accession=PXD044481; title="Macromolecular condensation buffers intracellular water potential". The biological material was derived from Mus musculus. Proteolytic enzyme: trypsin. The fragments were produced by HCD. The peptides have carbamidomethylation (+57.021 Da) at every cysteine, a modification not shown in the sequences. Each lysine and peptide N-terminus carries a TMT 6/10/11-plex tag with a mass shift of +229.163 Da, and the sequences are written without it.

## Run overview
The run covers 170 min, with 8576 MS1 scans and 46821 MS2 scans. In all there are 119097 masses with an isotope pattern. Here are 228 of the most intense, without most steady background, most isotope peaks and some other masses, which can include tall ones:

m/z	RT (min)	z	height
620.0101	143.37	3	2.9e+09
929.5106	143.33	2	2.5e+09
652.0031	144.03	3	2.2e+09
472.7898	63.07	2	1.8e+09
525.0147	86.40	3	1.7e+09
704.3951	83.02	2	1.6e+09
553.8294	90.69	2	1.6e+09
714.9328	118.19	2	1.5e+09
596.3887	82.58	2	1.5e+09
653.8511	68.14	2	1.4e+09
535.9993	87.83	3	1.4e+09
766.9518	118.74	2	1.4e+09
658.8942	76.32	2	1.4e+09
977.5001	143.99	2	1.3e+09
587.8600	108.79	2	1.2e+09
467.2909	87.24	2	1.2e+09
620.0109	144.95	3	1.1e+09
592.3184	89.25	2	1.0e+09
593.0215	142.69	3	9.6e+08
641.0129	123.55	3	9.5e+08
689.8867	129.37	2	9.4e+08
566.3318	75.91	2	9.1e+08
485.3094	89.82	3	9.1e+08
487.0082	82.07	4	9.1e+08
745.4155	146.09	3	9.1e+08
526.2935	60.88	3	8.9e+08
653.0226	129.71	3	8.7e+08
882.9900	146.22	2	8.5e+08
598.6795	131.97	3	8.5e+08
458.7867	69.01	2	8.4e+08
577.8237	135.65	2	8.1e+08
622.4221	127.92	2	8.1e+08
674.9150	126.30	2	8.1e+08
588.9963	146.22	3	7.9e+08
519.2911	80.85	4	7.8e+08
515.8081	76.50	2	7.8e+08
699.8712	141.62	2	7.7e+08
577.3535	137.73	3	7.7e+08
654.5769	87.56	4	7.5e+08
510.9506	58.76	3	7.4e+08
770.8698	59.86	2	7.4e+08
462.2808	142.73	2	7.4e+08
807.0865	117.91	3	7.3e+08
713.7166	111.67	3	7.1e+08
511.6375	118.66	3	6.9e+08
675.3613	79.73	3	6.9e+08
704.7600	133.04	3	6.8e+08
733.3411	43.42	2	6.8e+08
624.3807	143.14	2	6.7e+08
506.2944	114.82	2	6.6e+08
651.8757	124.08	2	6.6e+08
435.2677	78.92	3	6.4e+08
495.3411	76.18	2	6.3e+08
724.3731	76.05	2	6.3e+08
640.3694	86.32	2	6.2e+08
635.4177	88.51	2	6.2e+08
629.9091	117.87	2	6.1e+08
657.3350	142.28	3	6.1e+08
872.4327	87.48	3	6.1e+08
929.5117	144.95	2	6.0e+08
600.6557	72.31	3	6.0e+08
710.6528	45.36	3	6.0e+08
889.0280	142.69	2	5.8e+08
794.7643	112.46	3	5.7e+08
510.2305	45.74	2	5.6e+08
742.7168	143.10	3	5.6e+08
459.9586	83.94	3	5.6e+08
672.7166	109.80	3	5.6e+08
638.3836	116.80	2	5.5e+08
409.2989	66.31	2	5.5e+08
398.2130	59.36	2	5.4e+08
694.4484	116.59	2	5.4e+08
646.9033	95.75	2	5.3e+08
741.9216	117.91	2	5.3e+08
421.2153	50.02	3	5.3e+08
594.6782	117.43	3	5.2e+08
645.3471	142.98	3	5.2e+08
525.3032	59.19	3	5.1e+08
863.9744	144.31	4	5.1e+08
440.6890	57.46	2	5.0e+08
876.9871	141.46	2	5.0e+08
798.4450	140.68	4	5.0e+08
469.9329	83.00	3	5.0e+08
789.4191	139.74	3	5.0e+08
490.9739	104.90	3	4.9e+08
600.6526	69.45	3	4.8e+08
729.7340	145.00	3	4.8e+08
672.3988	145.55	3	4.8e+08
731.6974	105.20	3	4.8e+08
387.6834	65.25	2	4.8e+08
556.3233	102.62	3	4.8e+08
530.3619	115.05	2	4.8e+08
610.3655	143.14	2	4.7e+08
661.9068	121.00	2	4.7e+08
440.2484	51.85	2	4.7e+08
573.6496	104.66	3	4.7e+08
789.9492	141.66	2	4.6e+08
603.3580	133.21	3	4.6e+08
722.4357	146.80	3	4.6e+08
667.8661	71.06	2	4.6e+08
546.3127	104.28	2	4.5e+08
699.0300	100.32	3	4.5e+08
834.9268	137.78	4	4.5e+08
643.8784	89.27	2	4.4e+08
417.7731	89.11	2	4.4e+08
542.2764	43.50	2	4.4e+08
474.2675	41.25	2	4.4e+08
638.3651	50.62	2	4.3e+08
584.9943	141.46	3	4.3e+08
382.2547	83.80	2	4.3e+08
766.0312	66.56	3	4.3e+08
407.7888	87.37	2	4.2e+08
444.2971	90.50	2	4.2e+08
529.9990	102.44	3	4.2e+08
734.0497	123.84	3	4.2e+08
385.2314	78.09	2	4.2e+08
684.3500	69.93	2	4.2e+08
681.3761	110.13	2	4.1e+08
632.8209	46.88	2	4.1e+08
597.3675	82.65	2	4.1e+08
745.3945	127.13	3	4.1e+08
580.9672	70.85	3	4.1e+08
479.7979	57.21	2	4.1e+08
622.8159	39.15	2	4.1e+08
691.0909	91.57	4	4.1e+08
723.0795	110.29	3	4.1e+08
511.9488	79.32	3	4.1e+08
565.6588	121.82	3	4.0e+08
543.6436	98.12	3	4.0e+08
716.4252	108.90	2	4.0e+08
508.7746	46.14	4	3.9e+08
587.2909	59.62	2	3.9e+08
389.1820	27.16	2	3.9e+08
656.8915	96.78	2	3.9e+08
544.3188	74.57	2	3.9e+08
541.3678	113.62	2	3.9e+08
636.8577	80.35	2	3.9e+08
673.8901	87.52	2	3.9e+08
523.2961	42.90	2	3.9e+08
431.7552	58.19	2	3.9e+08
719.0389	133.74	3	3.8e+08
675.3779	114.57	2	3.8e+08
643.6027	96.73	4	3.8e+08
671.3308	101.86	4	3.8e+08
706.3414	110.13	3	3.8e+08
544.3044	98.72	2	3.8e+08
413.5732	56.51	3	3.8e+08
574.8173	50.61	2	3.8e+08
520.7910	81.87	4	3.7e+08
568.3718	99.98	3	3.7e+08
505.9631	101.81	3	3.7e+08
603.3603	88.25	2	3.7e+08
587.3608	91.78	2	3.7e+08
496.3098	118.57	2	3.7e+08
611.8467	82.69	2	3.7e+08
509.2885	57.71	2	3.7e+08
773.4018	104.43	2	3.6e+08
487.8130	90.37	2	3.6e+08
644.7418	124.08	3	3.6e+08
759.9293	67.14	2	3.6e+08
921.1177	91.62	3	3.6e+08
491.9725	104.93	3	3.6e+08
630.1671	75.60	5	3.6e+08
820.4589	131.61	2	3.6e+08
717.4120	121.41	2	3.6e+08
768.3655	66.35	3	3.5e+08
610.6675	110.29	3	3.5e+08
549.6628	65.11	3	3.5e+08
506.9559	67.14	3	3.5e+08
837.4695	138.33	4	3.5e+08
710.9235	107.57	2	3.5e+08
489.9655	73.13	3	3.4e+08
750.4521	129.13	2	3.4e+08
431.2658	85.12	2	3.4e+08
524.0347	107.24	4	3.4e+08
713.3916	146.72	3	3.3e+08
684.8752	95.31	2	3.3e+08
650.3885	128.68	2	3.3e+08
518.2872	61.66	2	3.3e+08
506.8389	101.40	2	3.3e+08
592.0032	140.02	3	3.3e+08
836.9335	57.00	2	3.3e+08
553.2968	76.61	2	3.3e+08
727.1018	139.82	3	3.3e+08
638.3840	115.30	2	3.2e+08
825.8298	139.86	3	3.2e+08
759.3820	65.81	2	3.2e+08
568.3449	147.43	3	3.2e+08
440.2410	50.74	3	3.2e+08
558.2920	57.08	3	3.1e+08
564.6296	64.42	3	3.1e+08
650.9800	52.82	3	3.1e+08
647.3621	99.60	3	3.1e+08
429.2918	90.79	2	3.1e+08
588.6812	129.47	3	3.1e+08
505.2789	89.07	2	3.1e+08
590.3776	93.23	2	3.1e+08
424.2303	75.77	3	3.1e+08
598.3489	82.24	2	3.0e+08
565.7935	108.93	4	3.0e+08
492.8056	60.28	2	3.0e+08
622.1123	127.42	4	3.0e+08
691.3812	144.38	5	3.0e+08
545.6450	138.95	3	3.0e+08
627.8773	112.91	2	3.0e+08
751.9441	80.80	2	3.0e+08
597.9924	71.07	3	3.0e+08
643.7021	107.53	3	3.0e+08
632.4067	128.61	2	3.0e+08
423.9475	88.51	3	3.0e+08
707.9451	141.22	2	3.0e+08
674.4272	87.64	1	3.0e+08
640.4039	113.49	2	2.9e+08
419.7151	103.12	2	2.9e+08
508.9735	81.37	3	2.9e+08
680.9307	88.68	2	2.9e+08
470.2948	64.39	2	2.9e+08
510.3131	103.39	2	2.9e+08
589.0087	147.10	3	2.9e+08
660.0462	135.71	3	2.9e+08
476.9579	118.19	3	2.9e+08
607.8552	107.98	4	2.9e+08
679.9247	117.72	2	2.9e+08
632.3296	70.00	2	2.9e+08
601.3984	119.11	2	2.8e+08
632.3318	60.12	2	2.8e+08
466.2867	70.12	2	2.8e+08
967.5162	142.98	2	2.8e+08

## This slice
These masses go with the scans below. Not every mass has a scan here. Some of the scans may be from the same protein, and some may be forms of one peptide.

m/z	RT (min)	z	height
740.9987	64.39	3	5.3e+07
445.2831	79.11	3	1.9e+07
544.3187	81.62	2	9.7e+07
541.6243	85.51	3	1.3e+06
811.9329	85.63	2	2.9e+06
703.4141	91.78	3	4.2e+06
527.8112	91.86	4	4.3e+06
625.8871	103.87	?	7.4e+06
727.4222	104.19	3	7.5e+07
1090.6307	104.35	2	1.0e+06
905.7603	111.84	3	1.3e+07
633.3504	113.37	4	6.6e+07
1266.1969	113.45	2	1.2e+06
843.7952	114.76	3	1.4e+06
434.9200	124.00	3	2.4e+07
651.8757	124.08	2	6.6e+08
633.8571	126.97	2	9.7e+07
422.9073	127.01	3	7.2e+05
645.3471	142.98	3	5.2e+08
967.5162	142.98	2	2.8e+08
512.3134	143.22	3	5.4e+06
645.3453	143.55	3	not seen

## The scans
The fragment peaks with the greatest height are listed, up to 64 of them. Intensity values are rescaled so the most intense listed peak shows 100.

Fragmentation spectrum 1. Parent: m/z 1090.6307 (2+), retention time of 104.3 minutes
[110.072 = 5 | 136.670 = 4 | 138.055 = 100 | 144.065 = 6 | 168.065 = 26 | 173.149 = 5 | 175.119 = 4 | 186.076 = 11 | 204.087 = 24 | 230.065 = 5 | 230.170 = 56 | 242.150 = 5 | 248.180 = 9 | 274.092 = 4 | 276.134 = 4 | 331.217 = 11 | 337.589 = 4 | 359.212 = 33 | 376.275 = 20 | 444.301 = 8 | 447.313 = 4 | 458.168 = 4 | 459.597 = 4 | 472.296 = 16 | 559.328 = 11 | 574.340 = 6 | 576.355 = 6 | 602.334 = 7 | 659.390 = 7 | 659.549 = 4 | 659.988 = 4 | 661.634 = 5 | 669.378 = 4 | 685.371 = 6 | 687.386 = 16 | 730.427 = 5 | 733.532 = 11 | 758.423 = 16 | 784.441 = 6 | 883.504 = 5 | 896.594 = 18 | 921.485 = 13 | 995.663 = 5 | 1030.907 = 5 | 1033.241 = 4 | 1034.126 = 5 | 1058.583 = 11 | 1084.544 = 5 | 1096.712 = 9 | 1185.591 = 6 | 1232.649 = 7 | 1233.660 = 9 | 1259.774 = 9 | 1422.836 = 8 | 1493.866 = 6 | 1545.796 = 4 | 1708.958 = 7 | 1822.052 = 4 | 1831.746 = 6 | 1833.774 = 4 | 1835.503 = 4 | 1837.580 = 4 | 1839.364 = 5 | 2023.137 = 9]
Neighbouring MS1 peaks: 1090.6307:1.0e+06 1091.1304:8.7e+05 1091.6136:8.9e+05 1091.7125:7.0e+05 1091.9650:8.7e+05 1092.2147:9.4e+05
Best match: EISQAYYTVYKK
Probability correct: 99%
Protein: Annexin A3 (Anxa3, O35639)
Assignments:
y1	376.275
y2	733.532
y3	896.594
y4	995.663
y5	1096.712
y6	1259.774
y7	1422.836
y8	1493.866
y10	1708.958
y11	1822.052
b1	359.212
b2	472.296
b3	559.328
b4	687.386
b5	758.423
b6	921.485
b7	1084.544
b8	1185.591
b4-H2O	669.378
a1	331.217
a2	444.301
a4	659.390
a5	730.427
whole tag	230.170

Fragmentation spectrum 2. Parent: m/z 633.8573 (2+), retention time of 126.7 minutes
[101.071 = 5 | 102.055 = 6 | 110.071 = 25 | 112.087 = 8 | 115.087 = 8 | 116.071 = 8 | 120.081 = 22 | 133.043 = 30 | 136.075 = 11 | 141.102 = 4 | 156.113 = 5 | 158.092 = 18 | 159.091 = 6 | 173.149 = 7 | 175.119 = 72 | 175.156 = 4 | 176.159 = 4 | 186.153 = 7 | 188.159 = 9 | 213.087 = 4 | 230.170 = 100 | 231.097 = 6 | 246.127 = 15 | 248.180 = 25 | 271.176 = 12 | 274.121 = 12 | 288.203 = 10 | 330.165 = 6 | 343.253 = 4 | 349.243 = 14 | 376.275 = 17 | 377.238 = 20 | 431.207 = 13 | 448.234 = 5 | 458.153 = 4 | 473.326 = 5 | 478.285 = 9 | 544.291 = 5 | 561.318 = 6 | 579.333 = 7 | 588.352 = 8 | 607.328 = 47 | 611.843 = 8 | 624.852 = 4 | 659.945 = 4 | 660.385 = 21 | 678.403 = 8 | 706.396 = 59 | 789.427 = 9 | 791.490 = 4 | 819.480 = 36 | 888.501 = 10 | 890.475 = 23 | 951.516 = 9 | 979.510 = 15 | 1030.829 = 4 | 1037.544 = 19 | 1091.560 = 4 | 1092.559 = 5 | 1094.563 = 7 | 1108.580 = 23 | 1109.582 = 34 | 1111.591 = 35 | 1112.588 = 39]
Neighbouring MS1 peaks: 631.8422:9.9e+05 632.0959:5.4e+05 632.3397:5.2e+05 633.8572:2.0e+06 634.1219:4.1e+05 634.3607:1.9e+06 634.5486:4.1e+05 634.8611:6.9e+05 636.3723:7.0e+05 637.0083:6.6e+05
Best match: FTEVLCLR
Probability correct: 99%
Protein: Annexin A3 (Anxa3, O35639)
Assignments:
y1	175.119
y2	288.203
y3	448.234
y4	561.318
y5	660.385
y6	789.427
y7	890.475
b1	377.238
b2	478.285
b3	607.328
b4	706.396
b5	819.480
b6	979.510
y1-NH3	158.092
y2-NH3	271.176
y3-NH3	431.207
y4-NH3	544.291
a1	349.243
a3	579.333
a4	678.403
a5	791.490
a6	951.516
p-H2O 2+	624.852
int. TE-H2O	213.087
int. TE	231.097
int. LC-CO	246.127
int. LC	274.121
int. TEV	330.165
immonium E	102.055
immonium R-NH3	112.087
immonium F	120.081
immonium C(cam)	133.043
whole tag	230.170

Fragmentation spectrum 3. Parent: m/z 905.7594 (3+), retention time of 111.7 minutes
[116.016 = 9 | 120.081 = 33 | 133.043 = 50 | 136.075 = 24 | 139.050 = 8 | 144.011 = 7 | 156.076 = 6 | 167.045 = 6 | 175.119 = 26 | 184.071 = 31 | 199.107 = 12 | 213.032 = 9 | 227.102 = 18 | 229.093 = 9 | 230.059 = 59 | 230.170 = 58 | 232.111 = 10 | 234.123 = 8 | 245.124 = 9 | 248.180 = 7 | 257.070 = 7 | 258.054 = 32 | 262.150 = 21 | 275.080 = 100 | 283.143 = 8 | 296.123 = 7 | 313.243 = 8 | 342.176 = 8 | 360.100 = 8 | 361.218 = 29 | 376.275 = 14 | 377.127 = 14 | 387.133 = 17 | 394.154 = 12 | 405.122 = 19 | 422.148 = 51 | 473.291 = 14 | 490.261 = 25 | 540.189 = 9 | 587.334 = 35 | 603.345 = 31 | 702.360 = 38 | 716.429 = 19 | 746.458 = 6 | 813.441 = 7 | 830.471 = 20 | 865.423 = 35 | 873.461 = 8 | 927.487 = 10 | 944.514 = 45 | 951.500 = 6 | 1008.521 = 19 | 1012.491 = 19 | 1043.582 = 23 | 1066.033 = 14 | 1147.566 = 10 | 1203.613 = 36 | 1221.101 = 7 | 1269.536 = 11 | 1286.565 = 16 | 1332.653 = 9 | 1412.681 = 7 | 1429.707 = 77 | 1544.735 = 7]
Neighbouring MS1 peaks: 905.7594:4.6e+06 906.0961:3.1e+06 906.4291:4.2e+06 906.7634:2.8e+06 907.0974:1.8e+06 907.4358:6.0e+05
Best match: no peptide assigned

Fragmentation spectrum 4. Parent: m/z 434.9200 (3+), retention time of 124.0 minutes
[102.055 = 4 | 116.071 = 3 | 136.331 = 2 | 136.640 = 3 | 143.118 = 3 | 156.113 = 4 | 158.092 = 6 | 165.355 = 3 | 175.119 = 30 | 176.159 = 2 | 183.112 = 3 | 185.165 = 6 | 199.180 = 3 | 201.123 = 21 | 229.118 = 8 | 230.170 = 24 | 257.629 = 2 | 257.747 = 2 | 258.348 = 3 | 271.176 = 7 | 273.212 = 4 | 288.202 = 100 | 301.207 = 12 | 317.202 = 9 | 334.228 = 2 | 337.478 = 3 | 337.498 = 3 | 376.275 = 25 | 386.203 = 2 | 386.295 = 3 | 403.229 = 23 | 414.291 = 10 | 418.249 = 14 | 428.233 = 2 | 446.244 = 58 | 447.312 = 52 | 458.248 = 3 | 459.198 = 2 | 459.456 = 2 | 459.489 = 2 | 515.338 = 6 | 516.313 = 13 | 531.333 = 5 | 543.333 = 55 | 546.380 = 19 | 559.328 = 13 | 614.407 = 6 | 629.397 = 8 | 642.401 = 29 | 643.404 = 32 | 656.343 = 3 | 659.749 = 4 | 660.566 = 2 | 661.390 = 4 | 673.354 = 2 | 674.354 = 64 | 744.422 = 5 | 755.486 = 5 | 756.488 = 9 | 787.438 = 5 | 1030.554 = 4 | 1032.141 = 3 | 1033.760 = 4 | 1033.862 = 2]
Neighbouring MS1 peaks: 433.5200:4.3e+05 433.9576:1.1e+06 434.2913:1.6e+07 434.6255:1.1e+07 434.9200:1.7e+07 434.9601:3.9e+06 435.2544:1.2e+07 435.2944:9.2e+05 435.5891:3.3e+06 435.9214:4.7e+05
Best match: SEIDLLDIR
Probability correct: 90%
Alternatives: SELDLLDIR, probability 5%
Mass alone cannot separate the I and L versions.
Protein: Annexin A3 (Anxa3, O35639) (or a close relative)
Assignments (top candidate):
y1	175.119
y2	288.202
y3	403.229
y4	516.313
y5	629.397
y6	744.422
b1	317.202
b2	446.244
b3	559.328
b4	674.354
b5	787.438
y1-NH3	158.092
y2-NH3	271.176
y3-NH3	386.203
b2-H2O	428.233
b4-H2O	656.343
a2	418.249
a3	531.333
int. ID-CO	201.123
int. ID	229.118
immonium E	102.055
whole tag	230.170
Likely also present: ALEVLVAK (3+, m/z 434.29): y1 376.275, b2 414.291, y2 447.312, b3 543.333, y3 546.380, b4 642.401, b5 755.486

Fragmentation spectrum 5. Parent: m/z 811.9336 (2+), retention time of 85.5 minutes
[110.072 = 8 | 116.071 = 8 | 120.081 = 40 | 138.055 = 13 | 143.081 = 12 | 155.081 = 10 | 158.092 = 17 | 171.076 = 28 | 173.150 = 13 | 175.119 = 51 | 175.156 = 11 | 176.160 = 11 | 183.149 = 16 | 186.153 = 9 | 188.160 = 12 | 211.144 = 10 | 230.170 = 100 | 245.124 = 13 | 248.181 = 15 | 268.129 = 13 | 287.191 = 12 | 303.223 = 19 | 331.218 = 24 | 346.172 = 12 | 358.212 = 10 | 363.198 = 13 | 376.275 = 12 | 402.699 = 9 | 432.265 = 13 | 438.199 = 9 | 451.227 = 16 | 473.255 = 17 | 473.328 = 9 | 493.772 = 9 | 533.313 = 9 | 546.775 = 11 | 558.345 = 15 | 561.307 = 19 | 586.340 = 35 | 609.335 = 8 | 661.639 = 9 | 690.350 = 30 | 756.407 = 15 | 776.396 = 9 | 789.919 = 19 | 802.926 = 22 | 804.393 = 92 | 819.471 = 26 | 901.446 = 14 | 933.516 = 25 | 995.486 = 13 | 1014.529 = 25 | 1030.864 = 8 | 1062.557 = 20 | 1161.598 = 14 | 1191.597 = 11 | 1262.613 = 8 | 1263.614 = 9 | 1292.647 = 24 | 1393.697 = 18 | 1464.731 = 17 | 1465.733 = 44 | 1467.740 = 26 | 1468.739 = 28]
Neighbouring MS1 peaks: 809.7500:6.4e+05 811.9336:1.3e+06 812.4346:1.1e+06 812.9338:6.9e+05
Best match: TTEENPIFVTSR
Probability correct: 99%
Protein: Serine/threonine-protein kinase TBK1 (Tbk1, Q9WUN2)
Assignments:
y1	175.119
y3	363.198
y5	609.335
y7	819.471
y8	933.516
y9	1062.557
y10	1191.597
y11	1292.647
b1	331.218
b2	432.265
b3	561.307
b4	690.350
b5	804.393
b6	901.446
b7	1014.529
b8	1161.598
y1-NH3	158.092
y2-NH3	245.124
y3-NH3	346.172
a1	303.223
a3	533.313
a5	776.396
p-H2O 2+	802.926
int. PI-CO	183.149
int. PI	211.144
int. PIF	358.212
immonium F	120.081
whole tag	230.170

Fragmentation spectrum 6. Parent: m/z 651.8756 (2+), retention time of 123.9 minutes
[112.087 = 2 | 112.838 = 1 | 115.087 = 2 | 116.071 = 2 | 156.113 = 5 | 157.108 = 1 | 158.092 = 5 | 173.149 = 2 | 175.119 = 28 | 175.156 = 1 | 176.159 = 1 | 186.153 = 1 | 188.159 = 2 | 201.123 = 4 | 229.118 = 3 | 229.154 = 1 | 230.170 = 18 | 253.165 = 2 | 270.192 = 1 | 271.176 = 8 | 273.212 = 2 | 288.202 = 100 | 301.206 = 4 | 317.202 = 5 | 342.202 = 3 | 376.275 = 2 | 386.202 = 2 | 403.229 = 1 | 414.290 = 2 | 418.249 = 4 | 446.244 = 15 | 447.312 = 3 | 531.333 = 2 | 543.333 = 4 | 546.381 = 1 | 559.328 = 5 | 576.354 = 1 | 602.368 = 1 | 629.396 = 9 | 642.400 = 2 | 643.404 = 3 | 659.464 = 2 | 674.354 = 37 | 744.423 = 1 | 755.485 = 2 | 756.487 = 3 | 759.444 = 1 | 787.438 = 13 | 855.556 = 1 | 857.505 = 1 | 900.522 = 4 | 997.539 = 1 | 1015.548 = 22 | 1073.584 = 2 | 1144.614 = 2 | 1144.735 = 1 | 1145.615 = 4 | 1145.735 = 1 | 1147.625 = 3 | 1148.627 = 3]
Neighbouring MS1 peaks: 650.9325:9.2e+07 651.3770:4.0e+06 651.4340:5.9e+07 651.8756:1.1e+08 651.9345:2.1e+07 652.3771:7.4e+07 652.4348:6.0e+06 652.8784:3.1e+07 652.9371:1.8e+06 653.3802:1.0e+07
The same neutral mass as scan 4, at another charge and at about the same time. The peaks in common include scan 4's b3, b4, b5, y1, y2, y3, y5 and y6.
Best match: SEIDLLDIR
Probability correct: 90%
Alternatives: SELDLLDIR, probability 5%
Mass alone cannot separate the I and L versions.
Protein: Annexin A3 (Anxa3, O35639) (or a close relative)
Assignments (top candidate):
y1	175.119
y2	288.202
y3	403.229
y5	629.396
y6	744.423
y7	857.505
b1	317.202
b2	446.244
b3	559.328
b4	674.354
b5	787.438
b6	900.522
b7	1015.548
y1-H2O	157.108
y1-NH3	158.092
y2-H2O	270.192
y2-NH3	271.176
y3-NH3	386.202
b7-H2O	997.539
a2	418.249
a3	531.333
a5	759.444
int. ID-CO	201.123
int. ID	229.118
int. IDL	342.202
immonium R-NH3	112.087
whole tag	230.170
Likely also present: ALEVLVAK (2+, m/z 650.93): y1 376.275, b2 414.290, y2 447.312, b3 543.333, y3 546.381, b4 642.400, y4 659.464, b5 755.485

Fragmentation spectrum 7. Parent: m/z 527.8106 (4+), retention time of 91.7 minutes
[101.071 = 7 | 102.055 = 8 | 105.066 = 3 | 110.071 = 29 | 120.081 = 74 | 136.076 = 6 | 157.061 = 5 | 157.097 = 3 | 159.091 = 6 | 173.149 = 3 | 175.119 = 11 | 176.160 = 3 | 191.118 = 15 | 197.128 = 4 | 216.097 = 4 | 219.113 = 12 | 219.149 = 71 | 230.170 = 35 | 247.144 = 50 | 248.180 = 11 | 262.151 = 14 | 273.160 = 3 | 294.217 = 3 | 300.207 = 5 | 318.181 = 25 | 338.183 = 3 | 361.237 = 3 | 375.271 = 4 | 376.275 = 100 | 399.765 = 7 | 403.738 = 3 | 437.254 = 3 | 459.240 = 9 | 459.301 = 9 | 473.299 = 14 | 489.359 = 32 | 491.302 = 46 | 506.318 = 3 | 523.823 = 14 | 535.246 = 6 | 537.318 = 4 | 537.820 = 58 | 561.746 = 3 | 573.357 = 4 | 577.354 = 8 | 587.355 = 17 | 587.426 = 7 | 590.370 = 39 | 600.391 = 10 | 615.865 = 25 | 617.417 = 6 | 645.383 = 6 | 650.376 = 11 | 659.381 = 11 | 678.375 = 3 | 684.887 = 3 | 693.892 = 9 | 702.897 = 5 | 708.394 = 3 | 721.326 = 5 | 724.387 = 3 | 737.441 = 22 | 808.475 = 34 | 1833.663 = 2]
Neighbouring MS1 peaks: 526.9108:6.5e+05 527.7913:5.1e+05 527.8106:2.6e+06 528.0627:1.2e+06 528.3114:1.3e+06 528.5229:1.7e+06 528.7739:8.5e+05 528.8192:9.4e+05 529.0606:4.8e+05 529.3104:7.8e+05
Best match: KPNFEVGSSSQLK
Probability correct: 99%
Protein: Anamorsin (Ciapin1, Q8WTY4)
Assignments:
y1	376.275
y2	489.359
y3	617.417
b1	587.426
b1 2+	294.217
b3 2+	399.765
b4 2+	473.299
b5 2+	537.820
b6 2+	587.355
b7 2+	615.865
b8 2+	659.381
b9 2+	702.897
y3-NH3	600.391
b8-H2O 2+	650.376
b9-H2O 2+	693.892
int. VG	157.097
int. SQ	216.097
immonium Q	101.071
immonium E	102.055
immonium F	120.081
whole tag	230.170

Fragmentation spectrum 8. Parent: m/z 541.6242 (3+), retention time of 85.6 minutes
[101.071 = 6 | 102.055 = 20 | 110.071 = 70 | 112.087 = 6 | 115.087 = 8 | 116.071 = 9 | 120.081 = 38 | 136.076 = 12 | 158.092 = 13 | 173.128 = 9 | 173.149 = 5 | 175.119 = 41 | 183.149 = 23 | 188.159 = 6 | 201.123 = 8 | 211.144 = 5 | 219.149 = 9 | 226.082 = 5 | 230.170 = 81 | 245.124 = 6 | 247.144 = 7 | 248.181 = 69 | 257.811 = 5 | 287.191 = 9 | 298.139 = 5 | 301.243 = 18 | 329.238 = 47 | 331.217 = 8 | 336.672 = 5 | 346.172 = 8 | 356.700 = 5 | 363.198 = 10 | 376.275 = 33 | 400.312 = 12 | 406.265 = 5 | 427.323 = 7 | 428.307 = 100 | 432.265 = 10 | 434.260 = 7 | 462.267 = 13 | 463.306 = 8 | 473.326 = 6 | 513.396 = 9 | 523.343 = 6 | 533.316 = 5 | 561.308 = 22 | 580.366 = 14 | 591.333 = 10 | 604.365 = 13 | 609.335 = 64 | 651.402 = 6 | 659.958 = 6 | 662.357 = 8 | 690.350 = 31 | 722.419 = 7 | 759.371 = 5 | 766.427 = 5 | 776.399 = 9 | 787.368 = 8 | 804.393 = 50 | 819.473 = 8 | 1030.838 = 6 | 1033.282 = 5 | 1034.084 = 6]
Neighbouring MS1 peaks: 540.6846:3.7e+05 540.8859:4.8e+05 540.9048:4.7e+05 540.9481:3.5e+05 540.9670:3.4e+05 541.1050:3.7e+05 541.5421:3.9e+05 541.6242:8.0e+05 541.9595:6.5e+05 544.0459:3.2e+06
Same neutral mass as scan 5, in a different charge state and at about the same time. Shared peaks include that scan's b2, b3, b4, b5, y1, y3, y5 and y7.
Best match: TTEENPIFVTSR
Probability correct: 99%
Protein: Serine/threonine-protein kinase TBK1 (Tbk1, Q9WUN2)
Assignments:
y1	175.119
y3	363.198
y4	462.267
y5	609.335
y6	722.419
y7	819.473
b1	331.217
b2	432.265
b3	561.308
b4	690.350
b5	804.393
y1-NH3	158.092
y2-NH3	245.124
y3-NH3	346.172
b5-NH3	787.368
a3	533.316
a4	662.357
a5	776.399
immonium E	102.055
immonium R-NH3	112.087
immonium F	120.081
whole tag	230.170

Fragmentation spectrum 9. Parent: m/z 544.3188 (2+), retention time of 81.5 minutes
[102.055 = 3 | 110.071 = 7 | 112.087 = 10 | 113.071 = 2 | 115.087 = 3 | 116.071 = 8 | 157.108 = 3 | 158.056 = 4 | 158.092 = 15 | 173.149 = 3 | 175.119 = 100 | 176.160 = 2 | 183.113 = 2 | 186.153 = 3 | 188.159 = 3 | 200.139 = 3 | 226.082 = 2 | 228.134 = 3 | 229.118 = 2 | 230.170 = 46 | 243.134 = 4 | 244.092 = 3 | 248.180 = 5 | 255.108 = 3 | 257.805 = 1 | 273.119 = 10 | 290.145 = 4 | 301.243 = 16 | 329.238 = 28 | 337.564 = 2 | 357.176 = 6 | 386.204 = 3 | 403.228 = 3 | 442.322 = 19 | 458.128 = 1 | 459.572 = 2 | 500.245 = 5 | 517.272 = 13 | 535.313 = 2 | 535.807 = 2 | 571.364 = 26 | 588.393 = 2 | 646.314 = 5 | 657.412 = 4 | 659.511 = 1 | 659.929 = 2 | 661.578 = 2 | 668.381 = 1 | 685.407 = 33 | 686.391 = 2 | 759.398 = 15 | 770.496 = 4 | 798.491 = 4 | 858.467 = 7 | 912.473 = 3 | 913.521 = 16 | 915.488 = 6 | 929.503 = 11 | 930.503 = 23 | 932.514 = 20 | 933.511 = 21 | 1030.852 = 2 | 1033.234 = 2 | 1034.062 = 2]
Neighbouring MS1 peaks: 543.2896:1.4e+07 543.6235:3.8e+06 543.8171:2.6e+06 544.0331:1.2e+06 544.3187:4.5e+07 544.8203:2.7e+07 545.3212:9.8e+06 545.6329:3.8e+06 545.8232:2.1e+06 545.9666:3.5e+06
Best match: VLENLDR
Probability correct: 99%
Protein: BRI3-binding protein (Bri3bp, Q8BXV2)
Assignments:
y1	175.119
y2	290.145
y3	403.228
y4	517.272
y5	646.314
y6	759.398
b1	329.238
b2	442.322
b3	571.364
b4	685.407
b5	798.491
b6	913.521
y1-H2O	157.108
y1-NH3	158.092
y2-NH3	273.119
y3-NH3	386.204
y4-NH3	500.245
b4-NH3	668.381
a1	301.243
a4	657.412
a5	770.496
p-H2O 2+	535.313
p-NH3 2+	535.807
int. NL-CO	200.139
int. EN-H2O	226.082
int. NL	228.134
int. LD	229.118
int. LE	243.134
int. EN	244.092
int. LEN	357.176
immonium E	102.055
immonium R-NH3	112.087
whole tag	230.170

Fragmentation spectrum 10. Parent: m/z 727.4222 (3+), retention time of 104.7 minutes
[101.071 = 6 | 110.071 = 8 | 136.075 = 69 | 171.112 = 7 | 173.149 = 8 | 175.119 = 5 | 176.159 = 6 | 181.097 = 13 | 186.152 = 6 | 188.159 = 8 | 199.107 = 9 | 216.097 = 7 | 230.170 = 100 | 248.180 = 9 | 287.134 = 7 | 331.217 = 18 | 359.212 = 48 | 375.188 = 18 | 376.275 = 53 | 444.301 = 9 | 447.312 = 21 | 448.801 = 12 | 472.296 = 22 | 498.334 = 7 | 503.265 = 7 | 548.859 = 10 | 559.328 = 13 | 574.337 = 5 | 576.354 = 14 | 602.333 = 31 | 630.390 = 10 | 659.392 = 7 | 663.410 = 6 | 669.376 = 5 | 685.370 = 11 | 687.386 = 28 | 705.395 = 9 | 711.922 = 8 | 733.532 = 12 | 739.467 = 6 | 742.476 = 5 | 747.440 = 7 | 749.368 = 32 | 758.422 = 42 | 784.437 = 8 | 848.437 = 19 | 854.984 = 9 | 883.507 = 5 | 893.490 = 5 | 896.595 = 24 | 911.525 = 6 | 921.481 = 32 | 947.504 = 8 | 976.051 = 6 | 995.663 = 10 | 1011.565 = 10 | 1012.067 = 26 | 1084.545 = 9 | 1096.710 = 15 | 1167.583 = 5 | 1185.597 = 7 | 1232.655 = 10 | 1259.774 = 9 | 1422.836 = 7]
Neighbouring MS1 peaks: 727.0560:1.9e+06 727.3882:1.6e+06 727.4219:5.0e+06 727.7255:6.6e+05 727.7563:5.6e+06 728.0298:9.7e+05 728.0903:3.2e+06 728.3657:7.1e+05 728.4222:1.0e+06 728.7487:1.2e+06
The same neutral mass as scan 1, in a different charge state and at about the same time. Shared peaks include scan 1's b8, y1, y2, y3, y4, y5, y6 and y7.
Best match: EISQAYYTVYKK
Probability correct: 99%
Protein: Annexin A3 (Anxa3, O35639)
Assignments:
y1	376.275
y2	733.532
y3	896.595
y3 2+	448.801
y4	995.663
y4 2+	498.334
y5	1096.710
y5 2+	548.859
y6	1259.774
y6 2+	630.390
y7	1422.836
y7 2+	711.922
y8 2+	747.440
y10 2+	854.984
y11 2+	911.525
b1	359.212
b2	472.296
b3	559.328
b4	687.386
b5	758.422
b6	921.481
b7	1084.545
b8	1185.597
b4-H2O	669.376
b8-H2O	1167.583
a1	331.217
a2	444.301
a4	659.392
a6	893.490
int. SQ	216.097
int. SQA	287.134
immonium Q	101.071
immonium Y	136.075
whole tag	230.170
Likely also present: GESVM(+15.99)VVPTLSEEEAK (3+, m/z 727.06): y2 447.312, b3 503.265, y3 576.354, b4 602.333, y4 705.395, b5 749.368, b6 848.437, b7 947.504, y9 1232.655

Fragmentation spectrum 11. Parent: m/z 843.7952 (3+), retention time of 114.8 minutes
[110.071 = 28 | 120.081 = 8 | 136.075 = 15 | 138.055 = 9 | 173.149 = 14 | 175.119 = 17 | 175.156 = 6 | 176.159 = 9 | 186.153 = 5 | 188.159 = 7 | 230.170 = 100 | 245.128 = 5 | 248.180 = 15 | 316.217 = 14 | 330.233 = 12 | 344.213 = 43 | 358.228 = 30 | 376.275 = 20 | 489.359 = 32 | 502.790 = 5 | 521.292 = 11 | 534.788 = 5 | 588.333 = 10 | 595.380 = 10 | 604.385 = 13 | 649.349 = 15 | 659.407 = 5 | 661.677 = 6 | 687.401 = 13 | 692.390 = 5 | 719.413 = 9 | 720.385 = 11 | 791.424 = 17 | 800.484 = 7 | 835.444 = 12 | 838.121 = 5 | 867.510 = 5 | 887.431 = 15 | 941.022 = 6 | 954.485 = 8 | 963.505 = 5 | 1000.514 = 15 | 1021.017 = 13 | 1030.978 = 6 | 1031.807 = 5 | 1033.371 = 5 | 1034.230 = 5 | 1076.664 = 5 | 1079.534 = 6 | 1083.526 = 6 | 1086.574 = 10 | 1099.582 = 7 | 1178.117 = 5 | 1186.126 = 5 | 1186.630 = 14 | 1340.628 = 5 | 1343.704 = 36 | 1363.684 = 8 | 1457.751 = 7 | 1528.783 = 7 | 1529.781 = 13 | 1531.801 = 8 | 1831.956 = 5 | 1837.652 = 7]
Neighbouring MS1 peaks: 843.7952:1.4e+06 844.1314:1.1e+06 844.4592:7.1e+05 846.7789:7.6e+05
Best match: QYQAAYEQELKDDLK
Probability correct: 99%
Protein: Annexin A3 (Anxa3, O35639)
Assignments:
y1	376.275
y2	489.359
y3	604.385
y4	719.413
y5	1076.664
y6 2+	595.380
y12 2+	941.022
y14 2+	1086.574
b1	358.228
b2	521.292
b3	649.349
b4	720.385
b5	791.424
b6	954.485
b7	1083.526
b9	1340.628
b12 2+	963.505
b13 2+	1021.017
a1	330.233
a4	692.390
p-NH3 3+	838.121
immonium Y	136.075
whole tag	230.170

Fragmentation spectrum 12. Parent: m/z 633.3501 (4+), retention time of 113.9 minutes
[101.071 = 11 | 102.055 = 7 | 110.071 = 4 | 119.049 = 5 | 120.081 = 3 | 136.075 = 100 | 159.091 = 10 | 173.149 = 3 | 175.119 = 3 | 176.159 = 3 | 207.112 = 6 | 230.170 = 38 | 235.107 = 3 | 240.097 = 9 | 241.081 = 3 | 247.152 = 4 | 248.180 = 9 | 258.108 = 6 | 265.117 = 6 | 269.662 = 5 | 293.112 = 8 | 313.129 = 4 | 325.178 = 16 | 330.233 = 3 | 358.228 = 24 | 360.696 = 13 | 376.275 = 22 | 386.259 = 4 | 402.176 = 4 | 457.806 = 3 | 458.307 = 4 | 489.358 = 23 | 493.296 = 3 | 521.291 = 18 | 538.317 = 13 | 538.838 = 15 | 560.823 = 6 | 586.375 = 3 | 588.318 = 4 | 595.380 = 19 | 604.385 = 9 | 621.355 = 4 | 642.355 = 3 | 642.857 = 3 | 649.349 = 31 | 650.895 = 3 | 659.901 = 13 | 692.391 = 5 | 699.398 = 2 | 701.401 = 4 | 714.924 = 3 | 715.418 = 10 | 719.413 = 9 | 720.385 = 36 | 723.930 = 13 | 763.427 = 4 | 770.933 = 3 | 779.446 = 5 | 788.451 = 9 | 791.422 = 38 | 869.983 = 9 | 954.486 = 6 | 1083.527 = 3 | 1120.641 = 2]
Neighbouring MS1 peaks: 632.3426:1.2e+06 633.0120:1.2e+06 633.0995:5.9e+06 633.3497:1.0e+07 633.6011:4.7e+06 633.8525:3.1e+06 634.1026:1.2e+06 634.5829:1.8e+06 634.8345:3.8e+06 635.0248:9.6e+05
Best match: QYQAAYEQELKDDLK picked at isotope +1
Probability correct: 99%
Protein: Annexin A3 (Anxa3, O35639)
Assignments:
y1	376.275
y2	489.358
y3	604.385
y4	719.413
y5 2+	538.838
y6 2+	595.380
y7 2+	659.901
y8 2+	723.930
y9 2+	788.451
y10 2+	869.983
b1	358.228
b2	521.291
b3	649.349
b4	720.385
b5	791.422
b6	954.486
b7	1083.527
y3-H2O	586.375
y4-H2O	701.401
y7-H2O 2+	650.895
y8-H2O 2+	714.924
y8-NH3 2+	715.418
y9-H2O 2+	779.446
a1	330.233
a2	493.296
a3	621.355
a4	692.391
a5	763.427
int. AY-CO	207.112
int. AY	235.107
int. EQ-H2O	240.097
int. EQ	258.108
int. YE-CO	265.117
int. YE	293.112
int. KDD	588.318
immonium Q	101.071
immonium E	102.055
immonium Y	136.075
whole tag	230.170

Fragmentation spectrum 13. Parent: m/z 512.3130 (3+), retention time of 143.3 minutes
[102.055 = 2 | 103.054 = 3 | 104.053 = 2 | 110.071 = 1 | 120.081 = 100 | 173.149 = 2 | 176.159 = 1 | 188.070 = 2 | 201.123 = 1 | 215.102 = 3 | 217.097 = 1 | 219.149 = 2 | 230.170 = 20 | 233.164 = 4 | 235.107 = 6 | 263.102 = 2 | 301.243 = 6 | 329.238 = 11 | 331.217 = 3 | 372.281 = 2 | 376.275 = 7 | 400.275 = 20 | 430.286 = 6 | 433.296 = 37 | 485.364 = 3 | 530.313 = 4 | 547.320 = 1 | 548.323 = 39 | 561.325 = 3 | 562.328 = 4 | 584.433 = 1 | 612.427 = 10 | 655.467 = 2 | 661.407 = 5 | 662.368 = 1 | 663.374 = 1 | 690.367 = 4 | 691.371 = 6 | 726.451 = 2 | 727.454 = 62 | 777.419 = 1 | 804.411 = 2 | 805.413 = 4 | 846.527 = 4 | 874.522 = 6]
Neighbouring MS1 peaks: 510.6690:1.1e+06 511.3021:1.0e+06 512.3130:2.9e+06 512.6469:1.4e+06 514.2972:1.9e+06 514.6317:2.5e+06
Best match: VALVDFLDGK
Probability correct: 99%
Protein: Superkiller complex protein 3 (Skic3, F8VPK0)
Assignments:
y1	376.275
y2	433.296
y3	548.323
y4	661.407
b1	329.238
b2	400.275
b4	612.427
b5	727.454
b6	874.522
y3-H2O	530.313
a1	301.243
a2	372.281
a3	485.364
a4	584.433
a6	846.527
int. VD	215.102
int. DF-CO	235.107
int. DF	263.102
immonium F	120.081
whole tag	230.170

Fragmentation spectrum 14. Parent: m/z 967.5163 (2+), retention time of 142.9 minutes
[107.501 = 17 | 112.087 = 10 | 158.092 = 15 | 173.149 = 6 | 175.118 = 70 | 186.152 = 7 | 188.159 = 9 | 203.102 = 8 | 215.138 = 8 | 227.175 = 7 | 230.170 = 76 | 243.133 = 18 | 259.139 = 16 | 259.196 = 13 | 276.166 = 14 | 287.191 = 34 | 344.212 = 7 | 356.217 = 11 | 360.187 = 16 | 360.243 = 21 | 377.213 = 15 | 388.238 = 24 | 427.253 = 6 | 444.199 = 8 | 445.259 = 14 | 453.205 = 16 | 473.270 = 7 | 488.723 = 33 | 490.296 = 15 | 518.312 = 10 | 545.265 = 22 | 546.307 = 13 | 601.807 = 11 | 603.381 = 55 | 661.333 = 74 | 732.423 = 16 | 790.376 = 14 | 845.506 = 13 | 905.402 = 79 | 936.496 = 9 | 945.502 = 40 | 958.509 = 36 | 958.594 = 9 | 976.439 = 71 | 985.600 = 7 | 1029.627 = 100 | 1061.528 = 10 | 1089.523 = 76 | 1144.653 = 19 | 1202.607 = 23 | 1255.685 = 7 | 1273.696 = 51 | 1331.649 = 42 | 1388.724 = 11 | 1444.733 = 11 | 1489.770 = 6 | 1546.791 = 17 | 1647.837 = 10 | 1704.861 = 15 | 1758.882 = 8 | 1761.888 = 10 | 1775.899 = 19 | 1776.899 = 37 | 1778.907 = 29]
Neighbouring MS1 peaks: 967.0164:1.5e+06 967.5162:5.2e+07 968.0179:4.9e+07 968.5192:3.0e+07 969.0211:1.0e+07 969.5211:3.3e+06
Best match: GTGTDEDALIEILTTR
Probability correct: 99%
Protein: Annexin A3 (Anxa3, O35639)
Assignments:
y1	175.118
y2	276.166
y3	377.213
y4	490.296
y5	603.381
y6	732.423
y7	845.506
y8	958.594
y9	1029.627
y10	1144.653
y11	1273.696
y12	1388.724
y13	1489.770
y14	1546.791
y15	1647.837
b1	287.191
b2	388.238
b3	445.259
b4	546.307
b5	661.333
b6	790.376
b7	905.402
b8	976.439
b9	1089.523
b10	1202.607
b11	1331.649
b12	1444.733
y1-NH3	158.092
y2-NH3	259.139
y3-NH3	360.187
y4-NH3	473.270
y11-H2O	1255.685
b3-H2O	427.253
a1	259.196
a2	360.243
a4	518.312
a9	1061.528
p-H2O 2+	958.509
int. TT	203.102
int. LT	215.138
int. LI	227.175
int. IE	243.133
int. LIE	356.217
immonium R-NH3	112.087
whole tag	230.170

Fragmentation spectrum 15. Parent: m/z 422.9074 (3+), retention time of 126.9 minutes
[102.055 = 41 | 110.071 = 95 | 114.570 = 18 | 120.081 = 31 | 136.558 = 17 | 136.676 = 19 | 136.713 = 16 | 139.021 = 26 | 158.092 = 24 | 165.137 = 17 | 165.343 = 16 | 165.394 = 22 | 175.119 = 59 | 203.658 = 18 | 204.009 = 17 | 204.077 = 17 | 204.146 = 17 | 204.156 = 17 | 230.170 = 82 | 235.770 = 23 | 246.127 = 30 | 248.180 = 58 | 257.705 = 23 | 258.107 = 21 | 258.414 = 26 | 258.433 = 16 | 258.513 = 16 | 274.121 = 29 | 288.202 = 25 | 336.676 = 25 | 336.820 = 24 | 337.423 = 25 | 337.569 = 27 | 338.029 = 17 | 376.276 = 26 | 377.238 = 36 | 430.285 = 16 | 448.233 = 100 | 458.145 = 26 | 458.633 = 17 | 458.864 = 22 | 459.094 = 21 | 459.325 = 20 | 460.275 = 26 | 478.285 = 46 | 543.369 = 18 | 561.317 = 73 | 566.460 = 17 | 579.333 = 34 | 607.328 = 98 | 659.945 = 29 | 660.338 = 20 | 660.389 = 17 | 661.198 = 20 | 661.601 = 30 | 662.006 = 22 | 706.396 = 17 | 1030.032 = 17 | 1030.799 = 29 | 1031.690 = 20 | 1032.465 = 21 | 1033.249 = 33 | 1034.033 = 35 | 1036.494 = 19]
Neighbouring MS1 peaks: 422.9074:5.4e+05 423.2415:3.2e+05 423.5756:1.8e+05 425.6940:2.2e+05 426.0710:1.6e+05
Same neutral mass as scan 2, in a different charge state and at about the same time. Recurring here: scan 2's b2, b3, b4, y1, y2, y3, y4 and y5.
Best match: FTEVLCLR
Probability correct: 99%
Protein: Annexin A3 (Anxa3, O35639)
Assignments:
y1	175.119
y2	288.202
y3	448.233
y4	561.317
y5	660.389
b1	377.238
b2	478.285
b3	607.328
b4	706.396
y1-NH3	158.092
b2-H2O	460.275
a3	579.333
immonium E	102.055
immonium F	120.081
whole tag	230.170

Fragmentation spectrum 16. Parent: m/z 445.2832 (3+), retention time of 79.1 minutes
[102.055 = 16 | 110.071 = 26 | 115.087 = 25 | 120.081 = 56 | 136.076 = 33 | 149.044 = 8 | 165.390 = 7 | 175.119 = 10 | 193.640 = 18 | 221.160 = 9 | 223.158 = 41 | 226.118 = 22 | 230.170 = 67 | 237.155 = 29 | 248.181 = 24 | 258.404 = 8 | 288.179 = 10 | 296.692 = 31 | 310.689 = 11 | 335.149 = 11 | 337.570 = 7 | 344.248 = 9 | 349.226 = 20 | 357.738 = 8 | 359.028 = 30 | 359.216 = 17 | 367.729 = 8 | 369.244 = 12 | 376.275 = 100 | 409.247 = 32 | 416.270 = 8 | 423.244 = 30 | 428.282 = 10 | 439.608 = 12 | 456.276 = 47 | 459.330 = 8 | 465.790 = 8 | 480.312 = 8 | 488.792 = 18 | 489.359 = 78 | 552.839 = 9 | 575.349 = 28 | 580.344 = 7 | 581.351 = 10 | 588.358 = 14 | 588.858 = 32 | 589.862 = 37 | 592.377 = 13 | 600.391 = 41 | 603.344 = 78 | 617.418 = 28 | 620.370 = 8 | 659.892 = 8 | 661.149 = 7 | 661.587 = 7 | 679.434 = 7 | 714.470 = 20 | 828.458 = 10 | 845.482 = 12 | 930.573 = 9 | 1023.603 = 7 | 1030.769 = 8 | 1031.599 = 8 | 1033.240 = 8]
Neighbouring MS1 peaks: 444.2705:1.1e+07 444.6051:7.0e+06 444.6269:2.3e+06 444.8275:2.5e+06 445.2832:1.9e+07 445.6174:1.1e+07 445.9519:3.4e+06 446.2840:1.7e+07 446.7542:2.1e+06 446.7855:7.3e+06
Best match: RSFPQLK
Probability correct: 99%
Protein: Annexin A3 (Anxa3, O35639) (or a close relative)
Assignments:
y1	376.275
y2	489.359
y3	617.418
y4	714.470
y4 2+	357.738
b1 2+	193.640
b2 2+	237.155
b3	620.370
b3 2+	310.689
b4 2+	359.216
b5	845.482
b5 2+	423.244
y3-NH3	600.391
y4-NH3 2+	349.226
b2-NH3	456.276
b3-NH3	603.344
b5-NH3	828.458
a3	592.377
p-NH3 3+	439.608
int. PQ	226.118
immonium F	120.081
whole tag	230.170

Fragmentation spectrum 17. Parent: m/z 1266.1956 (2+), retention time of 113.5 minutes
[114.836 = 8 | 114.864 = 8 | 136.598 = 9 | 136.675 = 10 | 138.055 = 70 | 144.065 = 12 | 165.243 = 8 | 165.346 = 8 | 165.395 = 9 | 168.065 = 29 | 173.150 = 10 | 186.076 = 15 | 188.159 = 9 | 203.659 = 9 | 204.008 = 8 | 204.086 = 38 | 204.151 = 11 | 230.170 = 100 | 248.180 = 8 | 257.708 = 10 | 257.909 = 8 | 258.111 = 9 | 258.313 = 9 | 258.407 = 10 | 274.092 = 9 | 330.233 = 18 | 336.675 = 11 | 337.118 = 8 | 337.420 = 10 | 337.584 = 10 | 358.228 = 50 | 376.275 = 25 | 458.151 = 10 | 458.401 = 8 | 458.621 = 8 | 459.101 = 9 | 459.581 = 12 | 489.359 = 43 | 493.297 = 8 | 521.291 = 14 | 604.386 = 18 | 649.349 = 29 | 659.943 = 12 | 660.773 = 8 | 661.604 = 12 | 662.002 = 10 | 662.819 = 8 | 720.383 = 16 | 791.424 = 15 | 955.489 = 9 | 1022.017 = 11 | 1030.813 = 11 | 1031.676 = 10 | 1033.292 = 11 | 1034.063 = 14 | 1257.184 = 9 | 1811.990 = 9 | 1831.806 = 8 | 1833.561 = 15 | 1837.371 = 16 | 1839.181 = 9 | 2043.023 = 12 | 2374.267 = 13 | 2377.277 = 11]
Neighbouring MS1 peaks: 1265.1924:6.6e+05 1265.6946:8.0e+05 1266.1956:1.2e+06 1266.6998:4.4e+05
Best match: QYQAAYEQELKDDLK picked at isotope +2
Probability correct: 99%
Protein: Annexin A3 (Anxa3, O35639)
Assignments:
y1	376.275
y2	489.359
y3	604.386
b1	358.228
b2	521.291
b3	649.349
b4	720.383
b5	791.424
a1	330.233
a2	493.297
whole tag	230.170

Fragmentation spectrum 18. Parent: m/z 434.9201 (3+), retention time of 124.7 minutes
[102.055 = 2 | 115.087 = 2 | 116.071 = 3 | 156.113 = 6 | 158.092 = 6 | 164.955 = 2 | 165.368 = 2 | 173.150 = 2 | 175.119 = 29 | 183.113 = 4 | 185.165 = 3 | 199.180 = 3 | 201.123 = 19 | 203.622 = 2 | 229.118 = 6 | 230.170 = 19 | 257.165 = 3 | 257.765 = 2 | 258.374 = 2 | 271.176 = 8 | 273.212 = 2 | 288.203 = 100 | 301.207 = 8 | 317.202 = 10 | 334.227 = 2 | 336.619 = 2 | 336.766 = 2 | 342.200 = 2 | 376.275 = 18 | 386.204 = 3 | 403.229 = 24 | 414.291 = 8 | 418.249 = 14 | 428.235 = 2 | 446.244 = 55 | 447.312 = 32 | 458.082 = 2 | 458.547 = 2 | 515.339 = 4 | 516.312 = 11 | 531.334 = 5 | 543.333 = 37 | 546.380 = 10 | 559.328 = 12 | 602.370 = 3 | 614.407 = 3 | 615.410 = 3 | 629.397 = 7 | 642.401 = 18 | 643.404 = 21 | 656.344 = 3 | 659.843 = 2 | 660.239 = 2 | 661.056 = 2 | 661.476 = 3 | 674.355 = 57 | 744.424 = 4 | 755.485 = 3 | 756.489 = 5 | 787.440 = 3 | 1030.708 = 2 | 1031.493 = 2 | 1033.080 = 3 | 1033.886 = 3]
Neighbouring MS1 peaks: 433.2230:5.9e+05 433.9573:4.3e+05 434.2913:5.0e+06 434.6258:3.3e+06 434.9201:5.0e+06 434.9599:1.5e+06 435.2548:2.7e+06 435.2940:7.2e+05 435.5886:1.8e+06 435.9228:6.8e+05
Same precursor as scan 4. The peaks in common include scan 4's b4, b5, y1, y2, y3, y4, y5 and y6.
Best match: SEIDLLDIR
Probability correct: 90%
Alternatives: SELDLLDIR, probability 5%
Mass alone cannot separate the I and L versions.
Protein: Annexin A3 (Anxa3, O35639) (or a close relative)
Assignments (top candidate):
y1	175.119
y2	288.203
y3	403.229
y4	516.312
y5	629.397
y6	744.424
b1	317.202
b2	446.244
b3	559.328
b4	674.355
b5	787.440
y1-NH3	158.092
y2-NH3	271.176
y3-NH3	386.204
b2-H2O	428.235
b4-H2O	656.344
a2	418.249
a3	531.334
int. ID-CO	201.123
int. ID	229.118
int. IDL	342.200
immonium E	102.055
whole tag	230.170

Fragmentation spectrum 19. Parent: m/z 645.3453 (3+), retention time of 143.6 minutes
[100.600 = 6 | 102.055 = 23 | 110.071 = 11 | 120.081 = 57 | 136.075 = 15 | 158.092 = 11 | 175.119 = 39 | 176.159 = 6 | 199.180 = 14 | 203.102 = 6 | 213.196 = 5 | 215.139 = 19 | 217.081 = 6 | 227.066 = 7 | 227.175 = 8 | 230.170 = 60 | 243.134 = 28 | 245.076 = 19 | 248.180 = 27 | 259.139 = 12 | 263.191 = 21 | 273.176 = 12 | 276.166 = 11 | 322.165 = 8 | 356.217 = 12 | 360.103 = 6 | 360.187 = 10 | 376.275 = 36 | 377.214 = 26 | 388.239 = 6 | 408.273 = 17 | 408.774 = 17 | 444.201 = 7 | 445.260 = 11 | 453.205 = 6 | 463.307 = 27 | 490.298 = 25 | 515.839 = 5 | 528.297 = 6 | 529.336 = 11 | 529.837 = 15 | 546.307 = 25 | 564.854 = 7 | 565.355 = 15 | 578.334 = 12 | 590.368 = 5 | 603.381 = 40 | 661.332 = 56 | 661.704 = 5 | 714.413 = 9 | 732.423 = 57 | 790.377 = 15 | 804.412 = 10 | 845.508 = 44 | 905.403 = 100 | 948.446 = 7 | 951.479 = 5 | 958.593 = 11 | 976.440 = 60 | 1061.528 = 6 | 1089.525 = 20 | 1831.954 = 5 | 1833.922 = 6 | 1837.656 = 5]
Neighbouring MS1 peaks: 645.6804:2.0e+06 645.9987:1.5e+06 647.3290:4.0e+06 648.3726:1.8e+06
Same neutral mass as scan 14, at another charge. Recurring here: scan 14's y1, y2, y3, y4, y5, y6, y7 and y8.
Best match: GTGTDEDALIEILTTR
Probability correct: 99%
Protein: Annexin A3 (Anxa3, O35639)
Assignments:
y1	175.119
y2	276.166
y3	377.214
y4	490.298
y5	603.381
y6	732.423
y7	845.508
y8	958.593
b2	388.239
b3	445.260
b4	546.307
b5	661.332
b6	790.377
b7	905.403
b8	976.440
b9	1089.525
y1-NH3	158.092
y2-NH3	259.139
y3-NH3	360.187
y6-H2O	714.413
b4-H2O	528.297
a8	948.446
a9	1061.528
int. LI-CO	199.180
int. TT	203.102
int. LT	215.139
int. TD	217.081
int. DE-H2O	227.066
int. LI	227.175
int. IE	243.134
int. DE	245.076
int. LIE	356.217
int. DED	360.103
immonium E	102.055
whole tag	230.170

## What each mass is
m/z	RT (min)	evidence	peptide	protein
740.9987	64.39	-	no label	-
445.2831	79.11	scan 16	RSFPQLK	Anxa3 (or a close relative)
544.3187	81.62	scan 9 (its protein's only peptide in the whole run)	VLENLDR	Bri3bp (rests on one peptide)
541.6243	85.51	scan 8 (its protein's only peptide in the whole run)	TTEENPIFVTSR	Tbk1 (rests on one peptide)
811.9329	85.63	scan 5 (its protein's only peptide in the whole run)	TTEENPIFVTSR	Tbk1 (rests on one peptide)
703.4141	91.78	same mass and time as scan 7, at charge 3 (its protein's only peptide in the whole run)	KPNFEVGSSSQLK	Ciapin1 (rests on one peptide)
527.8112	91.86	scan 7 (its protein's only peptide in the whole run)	KPNFEVGSSSQLK	Ciapin1 (rests on one peptide)
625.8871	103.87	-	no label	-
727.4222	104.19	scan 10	EISQAYYTVYKK	Anxa3
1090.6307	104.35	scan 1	EISQAYYTVYKK	Anxa3
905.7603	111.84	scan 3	no label	-
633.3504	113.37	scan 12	QYQAAYEQELKDDLK picked at isotope +1	Anxa3
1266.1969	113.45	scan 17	QYQAAYEQELKDDLK picked at isotope +2	Anxa3
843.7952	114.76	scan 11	QYQAAYEQELKDDLK	Anxa3
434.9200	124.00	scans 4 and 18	SEIDLLDIR	Anxa3 (or a close relative)
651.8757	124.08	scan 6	SEIDLLDIR	Anxa3 (or a close relative)
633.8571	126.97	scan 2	FTEVLCLR	Anxa3
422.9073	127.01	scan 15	FTEVLCLR	Anxa3
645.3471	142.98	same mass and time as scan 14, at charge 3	GTGTDEDALIEILTTR	Anxa3
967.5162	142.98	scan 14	GTGTDEDALIEILTTR	Anxa3
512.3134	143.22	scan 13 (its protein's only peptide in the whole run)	VALVDFLDGK	Skic3 (rests on one peptide)
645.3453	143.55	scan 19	GTGTDEDALIEILTTR	Anxa3

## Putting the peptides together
- Scans 1, 2, 4, 6, 10, 11, 12, 14, 15, 16, 17, 18 and 19: 6 peptides of Annexin A3 (Anxa3, O35639). These scans cover residues 59-73, 105-120, 127-138, 197-210 and 280-288 of its 323 residues. 2 of the peptides could also come from a close relative.